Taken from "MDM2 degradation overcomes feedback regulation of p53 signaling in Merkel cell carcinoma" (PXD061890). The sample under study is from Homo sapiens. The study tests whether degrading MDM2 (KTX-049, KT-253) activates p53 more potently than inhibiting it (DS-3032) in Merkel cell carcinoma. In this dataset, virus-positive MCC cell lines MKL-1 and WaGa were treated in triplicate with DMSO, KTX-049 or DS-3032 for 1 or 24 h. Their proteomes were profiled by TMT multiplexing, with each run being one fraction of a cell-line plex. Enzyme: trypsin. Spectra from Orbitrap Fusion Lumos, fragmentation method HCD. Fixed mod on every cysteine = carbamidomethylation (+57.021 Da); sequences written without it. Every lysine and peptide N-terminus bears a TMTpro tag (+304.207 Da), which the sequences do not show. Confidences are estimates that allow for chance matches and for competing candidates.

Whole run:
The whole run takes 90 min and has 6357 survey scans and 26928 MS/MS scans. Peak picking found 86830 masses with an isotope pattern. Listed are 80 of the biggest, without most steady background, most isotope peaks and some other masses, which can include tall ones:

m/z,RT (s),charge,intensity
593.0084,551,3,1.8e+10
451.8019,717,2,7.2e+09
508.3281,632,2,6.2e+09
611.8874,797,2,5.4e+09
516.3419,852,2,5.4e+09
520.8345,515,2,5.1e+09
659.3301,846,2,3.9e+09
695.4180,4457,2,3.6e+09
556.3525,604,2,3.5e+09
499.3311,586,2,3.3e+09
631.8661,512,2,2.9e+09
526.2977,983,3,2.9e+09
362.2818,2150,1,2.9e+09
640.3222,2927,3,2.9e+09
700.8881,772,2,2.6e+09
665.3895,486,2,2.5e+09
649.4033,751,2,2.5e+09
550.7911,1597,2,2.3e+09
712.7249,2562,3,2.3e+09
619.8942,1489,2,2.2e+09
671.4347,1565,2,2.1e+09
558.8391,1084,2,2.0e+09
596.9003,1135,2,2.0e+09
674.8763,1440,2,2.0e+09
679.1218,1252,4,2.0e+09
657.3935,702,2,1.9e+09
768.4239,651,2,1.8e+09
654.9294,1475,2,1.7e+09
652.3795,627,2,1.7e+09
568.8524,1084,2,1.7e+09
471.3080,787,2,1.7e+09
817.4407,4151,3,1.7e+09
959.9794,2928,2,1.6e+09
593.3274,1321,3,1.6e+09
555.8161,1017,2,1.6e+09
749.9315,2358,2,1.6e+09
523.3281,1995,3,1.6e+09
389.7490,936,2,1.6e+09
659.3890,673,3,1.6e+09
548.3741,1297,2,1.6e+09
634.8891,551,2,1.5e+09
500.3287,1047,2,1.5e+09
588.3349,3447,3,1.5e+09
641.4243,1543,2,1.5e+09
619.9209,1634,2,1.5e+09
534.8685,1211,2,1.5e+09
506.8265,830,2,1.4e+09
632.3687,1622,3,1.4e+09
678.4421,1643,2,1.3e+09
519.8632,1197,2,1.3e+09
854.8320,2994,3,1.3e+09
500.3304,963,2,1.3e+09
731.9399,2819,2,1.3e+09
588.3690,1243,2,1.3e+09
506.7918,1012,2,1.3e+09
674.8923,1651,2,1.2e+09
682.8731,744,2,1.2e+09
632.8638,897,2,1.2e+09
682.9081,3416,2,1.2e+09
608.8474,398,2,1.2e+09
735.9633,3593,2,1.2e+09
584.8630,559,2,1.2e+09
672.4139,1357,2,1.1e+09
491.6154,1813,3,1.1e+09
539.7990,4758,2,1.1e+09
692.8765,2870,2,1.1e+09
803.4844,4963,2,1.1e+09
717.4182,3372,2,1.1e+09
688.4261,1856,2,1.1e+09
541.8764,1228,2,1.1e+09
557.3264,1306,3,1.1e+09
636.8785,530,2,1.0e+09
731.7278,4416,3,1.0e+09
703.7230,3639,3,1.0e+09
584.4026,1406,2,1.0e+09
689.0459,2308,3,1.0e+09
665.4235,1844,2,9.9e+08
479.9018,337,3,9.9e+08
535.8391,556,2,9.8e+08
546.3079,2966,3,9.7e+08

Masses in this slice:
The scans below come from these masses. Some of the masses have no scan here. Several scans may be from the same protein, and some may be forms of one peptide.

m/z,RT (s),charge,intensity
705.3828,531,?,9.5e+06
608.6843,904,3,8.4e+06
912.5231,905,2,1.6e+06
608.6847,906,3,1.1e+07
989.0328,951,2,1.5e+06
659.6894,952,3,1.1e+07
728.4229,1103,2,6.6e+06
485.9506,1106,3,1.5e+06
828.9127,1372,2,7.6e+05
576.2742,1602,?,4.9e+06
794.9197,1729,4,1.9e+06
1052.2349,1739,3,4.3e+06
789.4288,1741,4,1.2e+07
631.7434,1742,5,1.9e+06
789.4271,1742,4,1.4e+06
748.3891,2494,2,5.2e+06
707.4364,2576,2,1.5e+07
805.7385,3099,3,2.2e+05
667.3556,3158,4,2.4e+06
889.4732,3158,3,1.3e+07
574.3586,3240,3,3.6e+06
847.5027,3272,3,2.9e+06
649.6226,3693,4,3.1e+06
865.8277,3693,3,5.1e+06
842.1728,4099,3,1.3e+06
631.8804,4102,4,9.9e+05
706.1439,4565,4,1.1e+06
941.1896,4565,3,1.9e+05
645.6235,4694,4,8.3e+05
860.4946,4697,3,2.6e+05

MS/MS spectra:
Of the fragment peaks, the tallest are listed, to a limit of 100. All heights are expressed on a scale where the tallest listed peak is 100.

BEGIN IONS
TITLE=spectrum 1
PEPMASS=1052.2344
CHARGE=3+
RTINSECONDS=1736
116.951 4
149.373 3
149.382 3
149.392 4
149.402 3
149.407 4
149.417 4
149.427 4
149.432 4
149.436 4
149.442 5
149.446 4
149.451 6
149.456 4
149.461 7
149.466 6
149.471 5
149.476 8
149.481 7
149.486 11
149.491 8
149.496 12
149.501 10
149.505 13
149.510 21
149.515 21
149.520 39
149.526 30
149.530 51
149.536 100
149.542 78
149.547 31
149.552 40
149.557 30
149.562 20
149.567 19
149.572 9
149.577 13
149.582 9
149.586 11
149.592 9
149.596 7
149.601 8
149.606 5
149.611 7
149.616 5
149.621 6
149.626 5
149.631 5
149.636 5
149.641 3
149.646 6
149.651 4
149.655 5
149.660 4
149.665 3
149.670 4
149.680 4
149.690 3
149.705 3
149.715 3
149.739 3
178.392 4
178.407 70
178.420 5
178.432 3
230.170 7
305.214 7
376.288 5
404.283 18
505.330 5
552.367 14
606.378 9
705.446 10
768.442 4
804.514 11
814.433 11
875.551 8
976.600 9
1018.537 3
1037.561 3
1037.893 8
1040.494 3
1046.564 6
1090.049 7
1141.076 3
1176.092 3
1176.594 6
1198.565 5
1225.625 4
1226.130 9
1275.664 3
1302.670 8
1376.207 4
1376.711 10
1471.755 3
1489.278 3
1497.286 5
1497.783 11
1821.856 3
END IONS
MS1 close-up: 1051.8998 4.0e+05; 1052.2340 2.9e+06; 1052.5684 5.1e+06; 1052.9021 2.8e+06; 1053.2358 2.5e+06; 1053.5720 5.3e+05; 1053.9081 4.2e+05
What each peak is: 552.367 = y2; 768.442 = y4; 1018.537 = y6; 1471.755 = y10; 814.433 = y11(2+); 1090.049 = y17(2+); 1176.092 = y19(2+); 1225.625 = y20(2+); 1376.207 = y23(2+); 404.283 = b1; 505.330 = b2; 606.378 = b3; 705.446 = b4; 804.514 = b5; 875.551 = b6; 976.600 = b7; 376.288 = a1; 1046.564 = parent-NH3(3+); 305.214 = tag ion; 1176.594 = y19(2+) M+1; 1226.130 = y20(2+) M+1; 1376.711 = y23(2+) M+1
Suggested sequence: VTTVVATPGQGPDRPQEVSYTDTK
Match confidence: 0.90
Also possible: none

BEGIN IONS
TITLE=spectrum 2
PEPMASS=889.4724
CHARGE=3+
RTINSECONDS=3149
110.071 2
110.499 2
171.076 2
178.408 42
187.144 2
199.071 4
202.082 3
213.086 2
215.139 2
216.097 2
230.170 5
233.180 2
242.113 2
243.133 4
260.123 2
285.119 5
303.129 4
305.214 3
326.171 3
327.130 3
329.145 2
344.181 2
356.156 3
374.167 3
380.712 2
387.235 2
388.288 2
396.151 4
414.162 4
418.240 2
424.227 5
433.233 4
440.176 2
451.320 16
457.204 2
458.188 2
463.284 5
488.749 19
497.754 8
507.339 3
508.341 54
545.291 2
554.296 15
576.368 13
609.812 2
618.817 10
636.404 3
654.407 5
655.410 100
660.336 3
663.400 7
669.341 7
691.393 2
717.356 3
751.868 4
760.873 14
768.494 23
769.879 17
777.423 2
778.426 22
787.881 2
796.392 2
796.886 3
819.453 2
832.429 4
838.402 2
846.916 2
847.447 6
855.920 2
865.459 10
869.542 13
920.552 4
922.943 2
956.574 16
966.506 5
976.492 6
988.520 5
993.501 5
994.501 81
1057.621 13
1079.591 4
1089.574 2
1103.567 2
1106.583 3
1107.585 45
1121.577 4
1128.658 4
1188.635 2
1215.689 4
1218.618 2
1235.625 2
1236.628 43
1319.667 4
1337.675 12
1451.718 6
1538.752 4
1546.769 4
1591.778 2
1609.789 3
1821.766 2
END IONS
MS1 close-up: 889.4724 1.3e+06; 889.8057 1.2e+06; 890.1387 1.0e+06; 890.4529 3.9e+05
What each peak is: 451.320 = y1; 508.341 = y2; 655.410 = y3; 768.494 = y4; 869.542 = y5; 956.574 = y6; 1057.621 = y7; 1128.658 = y8; 1215.689 = y9; 463.284 = b2; 576.368 = b3; 663.400 = b4; 778.426 = b5; 865.459 = b6; 994.501 = b7; 1107.585 = b8; 1236.628 = b9; 1337.675 = b10; 1451.718 = b11; 1538.752 = b12; 1609.789 = b13; 993.501 = y16-H2O(2+); 847.447 = b6-H2O; 976.492 = b7-H2O; 1089.574 = b8-H2O; 1218.618 = b9-H2O; 1319.667 = b10-H2O; 1591.778 = b13-H2O; 966.506 = a7; 1079.591 = a8; 187.144 = internal TL-CO; 202.082 = internal NS; 215.139 = internal TL; 216.097 = internal TN; 242.113 = internal SAT-H2O; 243.133 = internal EI; 260.123 = internal SAT; 285.119 = internal TNS-H2O; 303.129 = internal TNS; 326.171 = internal IET-H2O; 344.181 = internal IET; 374.167 = internal TNSA; 305.214 = tag ion
Suggested sequence: GTLSDSEIETNSATSTIFGK
Match confidence: 0.99
Also possible: none

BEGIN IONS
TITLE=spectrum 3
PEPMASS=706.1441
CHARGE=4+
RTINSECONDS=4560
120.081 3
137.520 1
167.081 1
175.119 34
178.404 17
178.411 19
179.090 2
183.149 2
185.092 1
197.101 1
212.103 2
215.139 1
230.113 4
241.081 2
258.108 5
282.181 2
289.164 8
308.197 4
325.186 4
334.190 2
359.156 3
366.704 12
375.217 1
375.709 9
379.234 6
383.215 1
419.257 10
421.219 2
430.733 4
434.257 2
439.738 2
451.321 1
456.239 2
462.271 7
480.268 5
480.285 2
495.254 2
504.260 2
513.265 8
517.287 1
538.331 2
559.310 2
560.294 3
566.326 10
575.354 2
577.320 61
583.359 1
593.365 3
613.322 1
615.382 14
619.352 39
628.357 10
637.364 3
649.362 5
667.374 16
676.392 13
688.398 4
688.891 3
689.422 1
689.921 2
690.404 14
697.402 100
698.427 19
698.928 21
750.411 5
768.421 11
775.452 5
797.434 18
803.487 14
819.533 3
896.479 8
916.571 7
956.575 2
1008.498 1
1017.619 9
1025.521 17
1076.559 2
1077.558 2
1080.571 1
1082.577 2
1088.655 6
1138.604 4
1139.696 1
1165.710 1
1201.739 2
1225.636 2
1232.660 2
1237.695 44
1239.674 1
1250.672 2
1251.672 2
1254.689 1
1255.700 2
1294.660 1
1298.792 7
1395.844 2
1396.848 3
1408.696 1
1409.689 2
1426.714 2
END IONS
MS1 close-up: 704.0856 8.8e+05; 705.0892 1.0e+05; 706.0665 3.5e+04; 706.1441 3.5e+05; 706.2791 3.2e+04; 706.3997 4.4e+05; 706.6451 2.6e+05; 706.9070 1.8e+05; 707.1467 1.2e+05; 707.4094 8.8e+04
What each peak is: 175.119 = y1; 383.215 = y3; 480.268 = y4; 577.320 = y5; 289.164 = y5(2+); 690.404 = y6; 803.487 = y7; 916.571 = y8; 1017.619 = y9; 1088.655 = y10; 1201.739 = y11; 1298.792 = y12; 1395.844 = y13; 698.427 = y13(2+); 419.257 = b1; 566.326 = b2; 667.374 = b3; 768.421 = b4; 896.479 = b5; 1025.521 = b6; 1138.604 = b7; 1225.636 = b8; 1426.714 = b10; 560.294 = y5-NH3; 689.422 = y13-H2O(2+); 649.362 = b3-H2O; 750.411 = b4-H2O; 1008.498 = b6-NH3; 1294.660 = b9-H2O; 1408.696 = b10-H2O; 1409.689 = b10-NH3; 538.331 = a2; 282.181 = internal PLA; 308.197 = internal PPL; 359.156 = internal TQE; 379.234 = internal PPLA; 480.285 = internal PPLAT; 593.365 = internal PPLATI; 120.081 = imm. F; 689.921 = y13-H2O(2+) M+1; 698.928 = y13(2+) M+1; 1396.848 = y13 M+1
Suggested sequence: NFTTQELSSNPPLATILIPPHAR
Match confidence: 0.99
Also possible: none

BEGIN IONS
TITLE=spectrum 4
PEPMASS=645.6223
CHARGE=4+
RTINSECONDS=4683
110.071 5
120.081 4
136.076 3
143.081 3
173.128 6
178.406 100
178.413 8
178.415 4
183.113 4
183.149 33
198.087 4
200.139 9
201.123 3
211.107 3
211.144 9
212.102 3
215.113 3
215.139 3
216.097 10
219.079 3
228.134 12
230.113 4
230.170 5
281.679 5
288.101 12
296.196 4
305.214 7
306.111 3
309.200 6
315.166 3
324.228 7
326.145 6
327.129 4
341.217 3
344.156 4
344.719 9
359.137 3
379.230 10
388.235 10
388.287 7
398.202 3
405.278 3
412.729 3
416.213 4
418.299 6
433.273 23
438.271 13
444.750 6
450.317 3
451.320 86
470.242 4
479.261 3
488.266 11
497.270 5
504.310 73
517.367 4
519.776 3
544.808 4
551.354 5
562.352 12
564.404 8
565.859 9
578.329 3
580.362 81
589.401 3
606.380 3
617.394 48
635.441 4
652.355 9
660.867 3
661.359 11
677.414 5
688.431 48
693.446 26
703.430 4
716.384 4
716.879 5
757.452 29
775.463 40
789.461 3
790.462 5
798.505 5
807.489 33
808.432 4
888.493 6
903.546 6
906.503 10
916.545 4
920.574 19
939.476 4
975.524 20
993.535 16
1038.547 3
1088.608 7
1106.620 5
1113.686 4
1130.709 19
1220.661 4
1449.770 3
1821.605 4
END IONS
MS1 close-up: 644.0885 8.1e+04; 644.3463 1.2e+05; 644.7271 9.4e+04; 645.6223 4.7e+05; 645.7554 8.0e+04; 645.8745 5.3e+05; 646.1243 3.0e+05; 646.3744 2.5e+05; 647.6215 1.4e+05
What each peak is: 451.320 = y1; 580.362 = y2; 693.446 = y3; 807.489 = y4; 920.574 = y5; 1130.709 = y7; 565.859 = y7(2+); 433.273 = b1; 504.310 = b2; 617.394 = b3; 688.431 = b4; 775.463 = b5; 906.503 = b6; 993.535 = b7; 1106.620 = b8; 1220.661 = b9; 1449.770 = b11; 562.352 = y2-H2O; 281.679 = y2-H2O(2+); 790.462 = y4-NH3; 903.546 = y5-NH3; 1113.686 = y7-NH3; 757.452 = b5-H2O; 888.493 = b6-H2O; 975.524 = b7-H2O; 1088.608 = b8-H2O; 405.278 = a1; 589.401 = a3; 173.128 = internal SL-CO; 183.113 = internal SL-H2O; 183.149 = internal PI-CO; 198.087 = internal NT-H2O; 200.139 = internal LN-CO; 201.123 = internal SL; 211.144 = internal PI; 212.102 = internal TQ-H2O; 216.097 = internal NT; 219.079 = internal SM; 228.134 = internal LN; 230.113 = internal TQ; 288.101 = internal SMS-H2O; 306.111 = internal SMS; 315.166 = internal SLN; 324.228 = internal PIL; 326.145 = internal NTQ-H2O; 341.217 = internal ILN; 344.156 = internal NTQ; 416.213 = internal SLNT; 438.271 = internal PILN; 551.354 = internal PILNL; 305.214 = tag ion
Suggested sequence: QALASMSLNTQPILNLEK
Match confidence: 0.99
Also possible: none

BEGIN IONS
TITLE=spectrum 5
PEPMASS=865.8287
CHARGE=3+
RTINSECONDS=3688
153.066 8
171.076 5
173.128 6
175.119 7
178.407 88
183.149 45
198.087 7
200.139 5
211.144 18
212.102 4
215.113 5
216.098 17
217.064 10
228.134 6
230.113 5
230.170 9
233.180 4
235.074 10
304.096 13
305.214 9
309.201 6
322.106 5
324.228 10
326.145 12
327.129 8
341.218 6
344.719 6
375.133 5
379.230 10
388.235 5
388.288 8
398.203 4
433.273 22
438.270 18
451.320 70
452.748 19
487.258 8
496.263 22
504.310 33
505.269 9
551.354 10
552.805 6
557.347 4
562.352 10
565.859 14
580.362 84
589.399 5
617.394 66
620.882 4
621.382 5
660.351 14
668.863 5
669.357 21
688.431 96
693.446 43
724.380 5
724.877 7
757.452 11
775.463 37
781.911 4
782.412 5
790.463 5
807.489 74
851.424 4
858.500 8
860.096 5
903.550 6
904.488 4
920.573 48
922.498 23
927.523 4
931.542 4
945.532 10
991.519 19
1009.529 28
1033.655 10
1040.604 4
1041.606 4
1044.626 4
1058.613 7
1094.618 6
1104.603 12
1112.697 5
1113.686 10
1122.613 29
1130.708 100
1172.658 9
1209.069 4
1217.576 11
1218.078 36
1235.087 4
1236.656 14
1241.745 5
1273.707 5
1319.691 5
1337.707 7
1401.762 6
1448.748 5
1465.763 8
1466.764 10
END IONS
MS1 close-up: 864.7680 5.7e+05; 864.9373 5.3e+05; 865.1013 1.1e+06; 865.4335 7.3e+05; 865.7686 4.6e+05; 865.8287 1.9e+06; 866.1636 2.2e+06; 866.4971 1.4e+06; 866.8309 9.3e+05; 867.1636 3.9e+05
Relative to scan 4, the neutral mass is about 16.00 Da heavier. Shared peaks include scan 4's b5, y1, y2, y3, y4, y5, y7 and y7(2+). Moved by the same mass: scan 4's b6 to 922.498, b7 to 1009.529, b8 to 1122.613, b9 to 1236.656, b11 to 1465.763.
What each peak is: 451.320 = y1; 580.362 = y2; 693.446 = y3; 807.489 = y4; 920.573 = y5; 1033.655 = y6; 1130.708 = y7; 565.859 = y7(2+); 433.273 = b1; 504.310 = b2; 617.394 = b3; 688.431 = b4; 775.463 = b5; 922.498 = b6; 1009.529 = b7; 1122.613 = b8; 1236.656 = b9; 1337.707 = b10; 1465.763 = b11; 562.352 = y2-H2O; 790.463 = y4-NH3; 903.550 = y5-NH3; 1112.697 = y7-H2O; 1113.686 = y7-NH3; 557.347 = y7-NH3(2+); 1241.745 = y8-NH3; 620.882 = y8-H2O(2+); 757.452 = b5-H2O; 858.500 = b6-CH4SO; 904.488 = b6-H2O; 945.532 = b7-CH4SO; 991.519 = b7-H2O; 1058.613 = b8-CH4SO; 1104.603 = b8-H2O; 1172.658 = b9-CH4SO; 1273.707 = b10-CH4SO; 1319.691 = b10-H2O; 1401.762 = b11-CH4SO; 1448.748 = b11-NH3; 589.399 = a3; 1094.618 = a8; 183.149 = internal PI-CO; 198.087 = internal NT-H2O; 200.139 = internal LN-CO; 211.144 = internal PI; 212.102 = internal TQ-H2O; 216.098 = internal NT; 217.064 = internal SM(ox)-H2O; 228.134 = internal LN; 230.113 = internal TQ; 235.074 = internal SM(ox); 304.096 = internal SM(ox)S-H2O; 322.106 = internal SM(ox)S; 324.228 = internal PIL; 341.218 = internal ILN; 438.270 = internal PILN; 551.354 = internal PILNL; 305.214 = tag ion; 621.382 = y8-H2O(2+) M+1; 1466.764 = b11 M+1
Suggested sequence: QALASM(ox)SLNTQPILNLEK
Match confidence: 0.99
Also possible: none

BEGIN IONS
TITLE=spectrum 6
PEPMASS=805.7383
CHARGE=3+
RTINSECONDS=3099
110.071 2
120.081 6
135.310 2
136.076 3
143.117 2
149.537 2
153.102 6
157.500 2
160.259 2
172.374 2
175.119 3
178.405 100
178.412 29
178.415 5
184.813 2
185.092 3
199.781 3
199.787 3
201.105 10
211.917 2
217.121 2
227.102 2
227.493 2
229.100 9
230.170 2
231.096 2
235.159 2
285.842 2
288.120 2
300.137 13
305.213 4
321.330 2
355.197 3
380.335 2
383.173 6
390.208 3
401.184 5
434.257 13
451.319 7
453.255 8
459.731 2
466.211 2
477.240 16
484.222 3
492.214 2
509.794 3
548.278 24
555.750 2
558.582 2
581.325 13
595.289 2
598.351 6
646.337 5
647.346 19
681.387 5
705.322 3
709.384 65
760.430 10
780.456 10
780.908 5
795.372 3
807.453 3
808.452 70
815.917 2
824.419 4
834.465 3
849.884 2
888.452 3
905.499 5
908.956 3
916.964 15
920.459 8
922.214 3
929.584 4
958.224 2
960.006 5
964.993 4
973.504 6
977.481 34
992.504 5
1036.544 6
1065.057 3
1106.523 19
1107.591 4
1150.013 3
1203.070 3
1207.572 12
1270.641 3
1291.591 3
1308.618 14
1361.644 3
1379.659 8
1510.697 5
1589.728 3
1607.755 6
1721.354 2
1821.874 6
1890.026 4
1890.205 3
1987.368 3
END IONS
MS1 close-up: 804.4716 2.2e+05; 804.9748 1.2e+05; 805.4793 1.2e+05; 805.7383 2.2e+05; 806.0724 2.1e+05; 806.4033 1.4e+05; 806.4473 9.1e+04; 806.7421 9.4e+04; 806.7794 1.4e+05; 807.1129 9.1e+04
What each peak is: 175.119 = y1; 390.208 = y3; 477.240 = y4; 548.278 = y5; 647.346 = y6; 760.430 = y7; 920.459 = y8; 977.481 = y9; 1106.523 = y10; 1207.572 = y11; 1308.618 = y12; 1379.659 = y13; 1510.697 = y14; 1607.755 = y15; 434.257 = b1; 581.325 = b2; 709.384 = b3; 808.452 = b4; 905.499 = b5; 1036.544 = b6; 1107.591 = b7; 595.289 = y11-H2O(2+); 1291.591 = y12-NH3; 1361.644 = y13-H2O; 1589.728 = y15-H2O; 795.372 = y15-H2O(2+); 681.387 = a3; 780.456 = a4; 201.105 = internal PM-CO; 229.100 = internal PM; 231.096 = internal TE; 288.120 = internal TEG; 300.137 = internal PMA; 401.184 = internal PMAT; 120.081 = imm. F; 305.213 = tag ion
Suggested sequence: EFQVPMATTEGCLVASTNR
Match confidence: 0.99
Also possible: none

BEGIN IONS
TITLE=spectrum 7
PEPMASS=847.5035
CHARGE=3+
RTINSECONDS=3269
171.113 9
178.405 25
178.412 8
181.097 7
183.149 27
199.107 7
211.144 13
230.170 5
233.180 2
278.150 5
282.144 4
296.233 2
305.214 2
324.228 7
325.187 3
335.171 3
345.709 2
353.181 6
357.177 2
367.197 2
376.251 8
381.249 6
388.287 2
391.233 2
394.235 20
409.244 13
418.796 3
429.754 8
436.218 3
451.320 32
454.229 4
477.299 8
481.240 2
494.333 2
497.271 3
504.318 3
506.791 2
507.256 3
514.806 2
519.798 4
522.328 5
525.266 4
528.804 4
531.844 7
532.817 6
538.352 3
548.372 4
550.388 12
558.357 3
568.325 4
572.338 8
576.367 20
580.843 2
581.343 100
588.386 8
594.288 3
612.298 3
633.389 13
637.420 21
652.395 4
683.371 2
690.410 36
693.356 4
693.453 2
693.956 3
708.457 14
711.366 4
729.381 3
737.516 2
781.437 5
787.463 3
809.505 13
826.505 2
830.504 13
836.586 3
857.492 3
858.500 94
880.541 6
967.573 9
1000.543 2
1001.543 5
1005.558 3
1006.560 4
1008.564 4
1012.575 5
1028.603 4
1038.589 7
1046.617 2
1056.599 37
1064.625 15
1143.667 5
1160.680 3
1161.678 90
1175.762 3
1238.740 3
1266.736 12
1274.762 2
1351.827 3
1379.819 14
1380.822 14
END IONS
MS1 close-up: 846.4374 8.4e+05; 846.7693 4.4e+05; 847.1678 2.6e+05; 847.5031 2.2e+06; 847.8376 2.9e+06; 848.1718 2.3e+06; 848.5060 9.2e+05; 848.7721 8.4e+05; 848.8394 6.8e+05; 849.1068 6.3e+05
What each peak is: 451.320 = y1; 538.352 = y2; 652.395 = y3; 781.437 = y4; 1008.564 = y6; 683.371 = y9(2+); 737.516 = b1; 836.586 = b2; 418.796 = b2(2+); 531.844 = b4(2+); 1175.762 = b5; 588.386 = b5(2+); 693.453 = b7(2+); 880.541 = b10(2+); 305.214 = tag ion; 693.956 = b7(2+) M+1
Suggested sequence: KVPELPLM(ox)NLENSK
Match confidence: 0.90
Also possible: none

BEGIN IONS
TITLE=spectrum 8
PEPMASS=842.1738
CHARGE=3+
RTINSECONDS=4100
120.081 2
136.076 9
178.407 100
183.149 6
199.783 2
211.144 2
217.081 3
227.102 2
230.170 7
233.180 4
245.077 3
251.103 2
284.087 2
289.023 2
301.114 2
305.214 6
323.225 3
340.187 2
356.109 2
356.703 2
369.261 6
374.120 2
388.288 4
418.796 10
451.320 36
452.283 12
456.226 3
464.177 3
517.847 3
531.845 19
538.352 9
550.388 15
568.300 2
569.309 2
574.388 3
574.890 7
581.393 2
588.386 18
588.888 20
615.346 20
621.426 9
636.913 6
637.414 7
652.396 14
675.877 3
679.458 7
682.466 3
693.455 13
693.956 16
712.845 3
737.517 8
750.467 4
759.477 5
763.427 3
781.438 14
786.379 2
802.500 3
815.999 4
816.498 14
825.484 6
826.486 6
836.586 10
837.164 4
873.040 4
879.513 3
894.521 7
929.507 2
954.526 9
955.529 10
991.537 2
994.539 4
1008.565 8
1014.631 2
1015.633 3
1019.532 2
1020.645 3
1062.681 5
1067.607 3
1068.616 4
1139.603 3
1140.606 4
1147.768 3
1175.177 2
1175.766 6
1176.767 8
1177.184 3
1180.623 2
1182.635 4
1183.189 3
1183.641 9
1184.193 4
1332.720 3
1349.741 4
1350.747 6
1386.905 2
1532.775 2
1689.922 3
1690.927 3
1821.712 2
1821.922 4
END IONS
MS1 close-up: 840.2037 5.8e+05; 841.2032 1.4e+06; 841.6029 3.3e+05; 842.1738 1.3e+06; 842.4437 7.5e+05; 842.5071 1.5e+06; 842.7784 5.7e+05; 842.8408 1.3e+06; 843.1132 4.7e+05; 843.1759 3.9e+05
Relative to scan 7, the neutral mass is about 15.99 Da lighter. Shared peaks include scan 7's b5, b5(2+), b7(2+), y1, y2, y3, y4 and y6.
What each peak is: 451.320 = y1; 538.352 = y2; 652.396 = y3; 781.438 = y4; 894.521 = y5; 1008.565 = y6; 1139.603 = y7; 1349.741 = y9; 737.517 = b1; 369.261 = b1(2+); 836.586 = b2; 418.796 = b2(2+); 1062.681 = b4; 531.845 = b4(2+); 1175.766 = b5; 588.386 = b5(2+); 636.913 = b6(2+); 693.455 = b7(2+); 815.999 = b9(2+); 763.427 = y4-H2O; 991.537 = y6-NH3; 1332.720 = y9-NH3; 750.467 = b8-NH3(2+); 1147.768 = a5; 340.187 = internal PEL; 456.226 = internal PLMN; 569.309 = internal PLMNL; 305.214 = tag ion; 588.888 = b5(2+) M+1; 637.414 = b6(2+) M+1; 693.956 = b7(2+) M+1; 1176.767 = b5 M+1; 1350.747 = y9 M+1
Suggested sequence: KVPELPLMNLENSK
Match confidence: 0.99
Also possible: none

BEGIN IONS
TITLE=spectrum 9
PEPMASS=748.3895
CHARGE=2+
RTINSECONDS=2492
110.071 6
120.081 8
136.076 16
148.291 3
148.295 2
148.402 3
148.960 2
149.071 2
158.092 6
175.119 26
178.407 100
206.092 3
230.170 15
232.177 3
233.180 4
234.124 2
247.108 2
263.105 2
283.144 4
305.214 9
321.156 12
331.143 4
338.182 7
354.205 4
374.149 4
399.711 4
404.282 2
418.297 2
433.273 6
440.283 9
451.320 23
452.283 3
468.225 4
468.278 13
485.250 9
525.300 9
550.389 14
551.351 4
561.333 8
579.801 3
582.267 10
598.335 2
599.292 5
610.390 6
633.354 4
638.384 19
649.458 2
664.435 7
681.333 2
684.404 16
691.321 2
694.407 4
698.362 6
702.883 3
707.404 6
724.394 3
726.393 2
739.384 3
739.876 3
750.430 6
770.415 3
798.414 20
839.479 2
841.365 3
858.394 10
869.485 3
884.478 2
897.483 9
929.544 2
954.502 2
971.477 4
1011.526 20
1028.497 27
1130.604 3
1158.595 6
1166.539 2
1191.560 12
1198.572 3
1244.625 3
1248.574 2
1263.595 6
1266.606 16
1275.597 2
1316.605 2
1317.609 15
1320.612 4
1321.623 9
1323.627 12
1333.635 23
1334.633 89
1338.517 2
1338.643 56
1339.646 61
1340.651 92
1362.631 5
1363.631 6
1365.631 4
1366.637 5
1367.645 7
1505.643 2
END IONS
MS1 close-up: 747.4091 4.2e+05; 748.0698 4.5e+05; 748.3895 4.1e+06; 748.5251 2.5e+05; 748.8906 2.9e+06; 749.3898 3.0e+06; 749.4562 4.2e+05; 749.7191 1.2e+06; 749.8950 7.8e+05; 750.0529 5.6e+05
What each peak is: 175.119 = y1; 338.182 = y2; 485.250 = y3; 599.292 = y4; 698.362 = y5; 858.394 = y6; 971.477 = y7; 1028.497 = y8; 468.278 = b1; 525.300 = b2; 638.384 = b3; 798.414 = b4; 897.483 = b5; 1011.526 = b6; 1158.595 = b7; 158.092 = y1-NH3; 321.156 = y2-NH3; 468.225 = y3-NH3; 582.267 = y4-NH3; 681.333 = y5-NH3; 841.365 = y6-NH3; 440.283 = a1; 610.390 = a3; 770.415 = a4; 869.485 = a5; 1130.604 = a7; 739.384 = parent-H2O(2+); 739.876 = parent-NH3(2+); 331.143 = internal GIC; 374.149 = internal CVN; 120.081 = imm. F; 136.076 = imm. Y; 305.214 = tag ion
Suggested sequence: YGICVNFYR
Match confidence: 0.99
Also possible: none

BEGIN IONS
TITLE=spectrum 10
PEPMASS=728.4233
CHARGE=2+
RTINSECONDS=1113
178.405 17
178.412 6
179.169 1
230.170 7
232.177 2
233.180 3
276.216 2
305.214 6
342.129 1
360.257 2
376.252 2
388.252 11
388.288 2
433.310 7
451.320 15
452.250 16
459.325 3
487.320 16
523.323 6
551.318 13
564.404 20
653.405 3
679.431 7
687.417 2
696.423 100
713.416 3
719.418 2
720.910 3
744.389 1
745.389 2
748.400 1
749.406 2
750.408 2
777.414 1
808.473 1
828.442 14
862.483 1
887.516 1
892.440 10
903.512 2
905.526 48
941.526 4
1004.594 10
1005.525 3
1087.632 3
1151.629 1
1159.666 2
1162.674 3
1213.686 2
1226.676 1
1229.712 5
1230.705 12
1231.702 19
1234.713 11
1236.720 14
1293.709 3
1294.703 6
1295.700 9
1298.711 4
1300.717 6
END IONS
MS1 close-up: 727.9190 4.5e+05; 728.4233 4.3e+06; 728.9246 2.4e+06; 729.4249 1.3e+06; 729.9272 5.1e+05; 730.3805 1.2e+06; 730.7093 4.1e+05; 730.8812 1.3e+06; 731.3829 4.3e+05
What each peak is: 451.320 = y1; 564.404 = y2; 679.431 = y3; 808.473 = y4; 905.526 = y5; 1004.594 = y6; 452.250 = b1; 551.318 = b2; 777.414 = b4; 892.440 = b5; 1005.525 = b6; 433.310 = y1-H2O; 887.516 = y5-H2O; 487.320 = b2-CH4SO; 713.416 = b4-CH4SO; 828.442 = b5-CH4SO; 941.526 = b6-CH4SO; 523.323 = a2; 696.423 = parent-CH4SO(2+); 719.418 = parent-H2O(2+); 342.129 = internal PED; 305.214 = tag ion
Suggested sequence: M(ox)VPEDIK
Match confidence: 0.90
Also possible: none

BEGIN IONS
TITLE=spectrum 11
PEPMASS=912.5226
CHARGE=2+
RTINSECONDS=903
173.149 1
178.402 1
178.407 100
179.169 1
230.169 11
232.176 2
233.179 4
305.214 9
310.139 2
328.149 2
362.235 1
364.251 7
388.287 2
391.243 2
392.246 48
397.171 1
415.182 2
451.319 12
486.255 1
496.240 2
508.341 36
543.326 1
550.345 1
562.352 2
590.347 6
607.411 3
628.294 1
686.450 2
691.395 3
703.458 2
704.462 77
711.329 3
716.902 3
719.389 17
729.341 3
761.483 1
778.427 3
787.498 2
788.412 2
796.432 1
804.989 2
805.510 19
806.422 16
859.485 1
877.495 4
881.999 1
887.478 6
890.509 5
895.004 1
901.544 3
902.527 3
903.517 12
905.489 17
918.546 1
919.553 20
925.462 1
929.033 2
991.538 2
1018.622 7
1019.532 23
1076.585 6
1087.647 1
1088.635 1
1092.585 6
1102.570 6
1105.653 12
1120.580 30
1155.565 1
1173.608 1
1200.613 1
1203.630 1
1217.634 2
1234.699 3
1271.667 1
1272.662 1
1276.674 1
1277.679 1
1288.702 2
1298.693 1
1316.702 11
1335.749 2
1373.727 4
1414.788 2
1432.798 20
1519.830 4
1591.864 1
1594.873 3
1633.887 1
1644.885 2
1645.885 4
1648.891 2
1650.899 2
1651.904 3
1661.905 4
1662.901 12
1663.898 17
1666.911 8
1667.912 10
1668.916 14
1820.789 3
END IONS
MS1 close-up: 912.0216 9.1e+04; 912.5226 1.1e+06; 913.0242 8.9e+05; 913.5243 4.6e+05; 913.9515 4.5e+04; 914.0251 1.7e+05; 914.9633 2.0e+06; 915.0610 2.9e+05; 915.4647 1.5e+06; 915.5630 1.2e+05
What each peak is: 451.319 = y1; 508.341 = y2; 607.411 = y3; 704.462 = y4; 805.510 = y5; 919.553 = y6; 1018.622 = y7; 1105.653 = y8; 1234.699 = y9; 1335.749 = y10; 1432.798 = y11; 716.902 = y11(2+); 392.246 = b1; 590.347 = b3; 719.389 = b4; 806.422 = b5; 905.489 = b6; 1019.532 = b7; 1120.580 = b8; 1217.634 = b9; 1316.702 = b10; 1373.727 = b11; 686.450 = y4-H2O; 787.498 = y5-H2O; 901.544 = y6-H2O; 902.527 = y6-NH3; 1087.647 = y8-H2O; 1088.635 = y8-NH3; 1414.788 = y11-H2O; 788.412 = b5-H2O; 887.478 = b6-H2O; 1102.570 = b8-H2O; 1200.613 = b9-NH3; 1298.693 = b10-H2O; 364.251 = a1; 562.352 = a3; 691.395 = a4; 778.427 = a5; 877.495 = a6; 991.538 = a7; 1092.585 = a8; 1288.702 = a10; 903.517 = parent-H2O(2+); 310.139 = internal PTE-H2O; 328.149 = internal PTE; 415.182 = internal PTES; 628.294 = internal PTESVN; 305.214 = tag ion
Suggested sequence: SPTESVNTPVGK
Match confidence: 0.99
Also possible: none

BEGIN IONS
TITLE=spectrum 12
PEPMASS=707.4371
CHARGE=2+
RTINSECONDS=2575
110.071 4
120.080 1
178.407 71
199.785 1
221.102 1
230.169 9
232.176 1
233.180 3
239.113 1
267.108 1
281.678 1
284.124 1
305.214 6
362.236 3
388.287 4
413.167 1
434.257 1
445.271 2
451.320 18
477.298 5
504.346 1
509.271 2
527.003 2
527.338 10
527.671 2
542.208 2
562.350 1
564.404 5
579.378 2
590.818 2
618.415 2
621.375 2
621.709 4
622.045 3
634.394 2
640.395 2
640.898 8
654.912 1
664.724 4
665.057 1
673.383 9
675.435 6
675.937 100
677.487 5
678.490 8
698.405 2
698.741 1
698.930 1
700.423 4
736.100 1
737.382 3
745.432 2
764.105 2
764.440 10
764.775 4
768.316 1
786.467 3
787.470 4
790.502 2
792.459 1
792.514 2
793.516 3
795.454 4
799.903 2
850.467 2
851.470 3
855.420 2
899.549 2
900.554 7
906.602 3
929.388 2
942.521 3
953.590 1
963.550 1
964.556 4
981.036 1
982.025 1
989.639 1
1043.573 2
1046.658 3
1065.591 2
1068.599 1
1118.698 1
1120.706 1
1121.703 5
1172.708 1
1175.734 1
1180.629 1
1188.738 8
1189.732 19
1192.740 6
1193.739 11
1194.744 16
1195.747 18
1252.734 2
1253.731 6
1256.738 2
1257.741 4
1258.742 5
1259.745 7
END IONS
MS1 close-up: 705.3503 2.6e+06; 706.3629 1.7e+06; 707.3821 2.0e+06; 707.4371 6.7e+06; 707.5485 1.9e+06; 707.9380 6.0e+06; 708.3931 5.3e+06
What each peak is: 451.320 = y1; 564.404 = y2; 677.487 = y3; 792.514 = y4; 362.236 = b1; 509.271 = b2; 737.382 = b4; 850.467 = b5; 963.550 = b6; 445.271 = b2-CH4SO; 673.383 = b4-CH4SO; 786.467 = b5-CH4SO; 899.549 = b6-CH4SO; 675.435 = parent-CH4SO(2+); 305.214 = tag ion
Suggested sequence: GM(ox)LDLLK
Match confidence: 0.90
Also possible: none

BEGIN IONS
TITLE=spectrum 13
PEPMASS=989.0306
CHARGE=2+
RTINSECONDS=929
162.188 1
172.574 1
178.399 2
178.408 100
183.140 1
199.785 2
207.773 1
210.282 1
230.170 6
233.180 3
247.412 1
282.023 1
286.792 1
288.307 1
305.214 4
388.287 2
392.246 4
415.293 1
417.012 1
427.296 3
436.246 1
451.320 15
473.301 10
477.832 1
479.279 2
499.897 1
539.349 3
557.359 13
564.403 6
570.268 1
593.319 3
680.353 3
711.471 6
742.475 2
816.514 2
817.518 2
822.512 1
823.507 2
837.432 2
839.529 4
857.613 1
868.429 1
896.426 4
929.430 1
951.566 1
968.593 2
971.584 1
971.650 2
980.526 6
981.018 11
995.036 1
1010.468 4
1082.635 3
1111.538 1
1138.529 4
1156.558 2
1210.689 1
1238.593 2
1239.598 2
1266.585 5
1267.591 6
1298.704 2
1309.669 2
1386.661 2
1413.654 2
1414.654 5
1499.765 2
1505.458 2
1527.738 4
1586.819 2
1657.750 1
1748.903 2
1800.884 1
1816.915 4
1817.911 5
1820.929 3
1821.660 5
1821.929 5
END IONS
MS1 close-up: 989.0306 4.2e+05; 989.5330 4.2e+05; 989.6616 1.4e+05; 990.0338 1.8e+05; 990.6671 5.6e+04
What each peak is: 451.320 = y1; 564.403 = y2; 711.471 = y3; 839.529 = y4; 392.246 = b1; 479.279 = b2; 593.319 = b3; 680.353 = b4; 896.426 = b6; 1010.468 = b7; 1138.529 = b8; 1266.585 = b9; 1413.654 = b10; 868.429 = a6; 1238.593 = a9; 305.214 = tag ion; 1239.598 = a9 M+1; 1267.591 = b9 M+1
Suggested sequence: SSNSSENQQFLK
Match confidence: 0.99
Also possible: none

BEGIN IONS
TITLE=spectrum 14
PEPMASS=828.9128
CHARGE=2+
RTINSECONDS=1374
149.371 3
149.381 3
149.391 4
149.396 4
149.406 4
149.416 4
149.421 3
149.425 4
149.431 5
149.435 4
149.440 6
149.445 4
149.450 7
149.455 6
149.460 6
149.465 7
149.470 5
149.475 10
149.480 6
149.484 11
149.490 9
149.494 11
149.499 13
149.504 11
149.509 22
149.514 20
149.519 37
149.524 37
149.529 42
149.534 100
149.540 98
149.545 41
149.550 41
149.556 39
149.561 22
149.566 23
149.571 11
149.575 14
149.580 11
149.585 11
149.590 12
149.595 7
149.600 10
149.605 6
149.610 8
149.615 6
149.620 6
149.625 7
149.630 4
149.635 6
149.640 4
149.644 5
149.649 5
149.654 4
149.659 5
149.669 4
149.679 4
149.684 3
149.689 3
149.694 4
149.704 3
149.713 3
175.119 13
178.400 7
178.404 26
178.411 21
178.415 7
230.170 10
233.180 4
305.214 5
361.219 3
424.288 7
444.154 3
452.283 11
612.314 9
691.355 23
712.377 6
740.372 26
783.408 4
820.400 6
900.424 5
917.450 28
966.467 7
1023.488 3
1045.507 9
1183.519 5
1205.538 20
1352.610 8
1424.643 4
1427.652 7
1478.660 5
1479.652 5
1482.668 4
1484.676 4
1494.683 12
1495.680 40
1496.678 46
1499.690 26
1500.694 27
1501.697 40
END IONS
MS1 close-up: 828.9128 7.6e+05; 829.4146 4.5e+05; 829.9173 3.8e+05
What each peak is: 175.119 = y1; 361.219 = y3; 691.355 = y6; 820.400 = y7; 917.450 = y8; 1045.507 = y9; 1205.538 = y10; 452.283 = b1; 612.314 = b2; 740.372 = b3; 966.467 = b5; 1023.488 = b6; 1183.519 = b7; 900.424 = y8-NH3; 424.288 = a1; 712.377 = a3; 305.214 = tag ion
Suggested sequence: FCQPEGCLSVR
Match confidence: 0.90
Also possible: none

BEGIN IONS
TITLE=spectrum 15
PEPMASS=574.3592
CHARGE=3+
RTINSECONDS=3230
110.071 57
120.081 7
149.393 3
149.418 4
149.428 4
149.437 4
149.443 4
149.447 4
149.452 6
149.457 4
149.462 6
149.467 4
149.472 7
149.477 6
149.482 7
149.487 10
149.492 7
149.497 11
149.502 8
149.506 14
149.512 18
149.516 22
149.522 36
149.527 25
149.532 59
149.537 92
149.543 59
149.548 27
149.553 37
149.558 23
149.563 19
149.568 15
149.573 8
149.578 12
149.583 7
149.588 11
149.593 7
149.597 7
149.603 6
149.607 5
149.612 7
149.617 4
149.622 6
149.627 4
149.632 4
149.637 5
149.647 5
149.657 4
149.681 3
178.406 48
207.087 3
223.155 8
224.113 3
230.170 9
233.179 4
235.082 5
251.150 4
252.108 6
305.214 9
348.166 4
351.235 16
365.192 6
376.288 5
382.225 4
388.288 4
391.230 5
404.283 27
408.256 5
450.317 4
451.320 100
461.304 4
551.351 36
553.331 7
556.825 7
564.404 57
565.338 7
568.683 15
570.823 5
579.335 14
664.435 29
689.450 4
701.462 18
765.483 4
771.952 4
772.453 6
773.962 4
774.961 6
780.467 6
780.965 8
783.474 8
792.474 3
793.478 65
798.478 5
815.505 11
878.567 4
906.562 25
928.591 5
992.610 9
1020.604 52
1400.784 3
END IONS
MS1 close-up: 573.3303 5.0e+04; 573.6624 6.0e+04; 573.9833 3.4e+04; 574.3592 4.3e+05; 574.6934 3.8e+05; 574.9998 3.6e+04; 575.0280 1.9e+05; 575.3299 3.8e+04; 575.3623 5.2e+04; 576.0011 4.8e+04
What each peak is: 451.320 = y1; 564.404 = y2; 701.462 = y3; 351.235 = y3(2+); 815.505 = y4; 408.256 = y4(2+); 928.591 = y5; 404.283 = b1; 551.351 = b2; 664.435 = b3; 793.478 = b4; 906.562 = b5; 1020.604 = b6; 579.335 = b7(2+); 798.478 = y4-NH3; 570.823 = b7-NH3(2+); 376.288 = a1; 765.483 = a4; 878.567 = a5; 992.610 = a6; 568.683 = parent-NH3(3+); 365.192 = internal LNH; 110.071 = imm. H; 120.081 = imm. F; 305.214 = tag ion
Suggested sequence: VFIELNHIK
Match confidence: 0.99
Also possible: none

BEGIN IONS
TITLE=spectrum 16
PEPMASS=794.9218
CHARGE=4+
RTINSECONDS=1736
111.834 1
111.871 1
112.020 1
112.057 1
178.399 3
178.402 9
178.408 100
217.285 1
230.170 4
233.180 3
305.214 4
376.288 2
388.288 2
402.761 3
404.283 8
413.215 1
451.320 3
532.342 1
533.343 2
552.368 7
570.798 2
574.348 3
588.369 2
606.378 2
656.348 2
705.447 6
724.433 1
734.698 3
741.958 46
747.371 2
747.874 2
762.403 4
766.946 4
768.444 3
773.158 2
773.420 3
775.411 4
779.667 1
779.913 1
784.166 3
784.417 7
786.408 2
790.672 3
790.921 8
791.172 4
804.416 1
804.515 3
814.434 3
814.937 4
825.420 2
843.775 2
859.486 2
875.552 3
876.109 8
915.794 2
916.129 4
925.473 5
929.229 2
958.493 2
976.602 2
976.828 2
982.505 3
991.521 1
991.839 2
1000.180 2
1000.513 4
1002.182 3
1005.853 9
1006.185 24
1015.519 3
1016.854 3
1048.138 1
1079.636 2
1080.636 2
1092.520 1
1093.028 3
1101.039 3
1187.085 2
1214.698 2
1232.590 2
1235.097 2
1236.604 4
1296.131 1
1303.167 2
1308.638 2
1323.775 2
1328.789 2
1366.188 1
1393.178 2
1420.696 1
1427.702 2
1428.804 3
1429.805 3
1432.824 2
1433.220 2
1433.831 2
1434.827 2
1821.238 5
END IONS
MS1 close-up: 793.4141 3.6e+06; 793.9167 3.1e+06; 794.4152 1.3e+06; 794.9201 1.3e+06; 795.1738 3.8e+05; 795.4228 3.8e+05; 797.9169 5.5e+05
What each peak is: 451.320 = y1; 552.368 = y2; 768.444 = y4; 814.434 = y11(2+); 1101.039 = y17(2+); 1187.085 = y19(2+); 404.283 = b1; 606.378 = b3; 705.447 = b4; 804.515 = b5; 875.552 = b6; 976.602 = b7; 1092.520 = y17-NH3(2+); 588.369 = b3-H2O; 376.288 = a1; 790.672 = parent-NH3(4+); 305.214 = tag ion; 790.921 = parent-NH3(4+) M+1; 791.172 = parent-NH3(4+) M+2; 814.937 = y11(2+) M+1; 1093.028 = y17-NH3(2+) M+1
Suggested sequence: VTTVVATPGQGPDRPQEVSYTDTK with a sodium ion in place of a proton (+21.982 Da); the site is not settled
Match confidence: 0.40
Also possible: none

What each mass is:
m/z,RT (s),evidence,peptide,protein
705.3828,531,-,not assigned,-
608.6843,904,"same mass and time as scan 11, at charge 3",SPTESVNTPVGK,MADD
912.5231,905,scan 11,SPTESVNTPVGK,MADD
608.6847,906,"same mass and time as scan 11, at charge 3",SPTESVNTPVGK,MADD
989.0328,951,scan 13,SSNSSENQQFLK,MADD
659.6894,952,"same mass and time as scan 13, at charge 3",SSNSSENQQFLK,MADD
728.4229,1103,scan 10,M(ox)VPEDIK,-
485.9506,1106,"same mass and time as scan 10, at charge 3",M(ox)VPEDIK,-
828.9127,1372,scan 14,FCQPEGCLSVR,MADD
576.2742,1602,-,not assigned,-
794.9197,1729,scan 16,VTTVVATPGQGPDRPQEVSYTDTK with a sodium ion in place of a proton (+21.982 Da) (unlocalised) (only a guess),"GSK3B, if the peptide is right"
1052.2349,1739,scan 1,VTTVVATPGQGPDRPQEVSYTDTK,GSK3B
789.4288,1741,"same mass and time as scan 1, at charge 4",VTTVVATPGQGPDRPQEVSYTDTK,GSK3B
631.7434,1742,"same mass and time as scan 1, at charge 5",VTTVVATPGQGPDRPQEVSYTDTK,GSK3B
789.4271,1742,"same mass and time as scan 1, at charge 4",VTTVVATPGQGPDRPQEVSYTDTK,GSK3B
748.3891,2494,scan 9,YGICVNFYR,MADD
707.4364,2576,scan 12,GM(ox)LDLLK,MADD
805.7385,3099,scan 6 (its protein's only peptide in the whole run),EFQVPMATTEGCLVASTNR,HMGCR (rests on one peptide)
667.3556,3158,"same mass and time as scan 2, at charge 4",GTLSDSEIETNSATSTIFGK,MADD
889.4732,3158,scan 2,GTLSDSEIETNSATSTIFGK,MADD
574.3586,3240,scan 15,VFIELNHIK,MADD
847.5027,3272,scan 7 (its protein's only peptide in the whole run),KVPELPLM(ox)NLENSK,ICE2 (rests on one peptide)
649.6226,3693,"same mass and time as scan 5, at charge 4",QALASM(ox)SLNTQPILNLEK,MADD
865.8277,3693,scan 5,QALASM(ox)SLNTQPILNLEK,MADD
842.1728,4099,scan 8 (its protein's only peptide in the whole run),KVPELPLMNLENSK,ICE2 (rests on one peptide)
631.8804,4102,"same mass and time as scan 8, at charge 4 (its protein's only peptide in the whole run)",KVPELPLMNLENSK,ICE2 (rests on one peptide)
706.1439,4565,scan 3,NFTTQELSSNPPLATILIPPHAR,GSK3B
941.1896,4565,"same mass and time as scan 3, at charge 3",NFTTQELSSNPPLATILIPPHAR,GSK3B
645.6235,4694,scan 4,QALASMSLNTQPILNLEK,MADD
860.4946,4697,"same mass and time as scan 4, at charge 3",QALASMSLNTQPILNLEK,MADD

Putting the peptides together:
- Scans 1 and 3: 2 peptides of Glycogen synthase kinase-3 beta (GSK3B, P49841). These scans cover residues 37-60 and 361-383 of its 420 residues. Scan 16 may belong here too.
- Scans 2, 4, 5, 9, 11, 12, 13, 14 and 15: 8 peptides of MAP kinase-activating death domain protein (MADD, Q8WXG6). These scans cover residues 55-65, 91-99, 430-447, 935-946, 1010-1016, 1059-1070, 1236-1255 and 1575-1583 of its 1647 residues.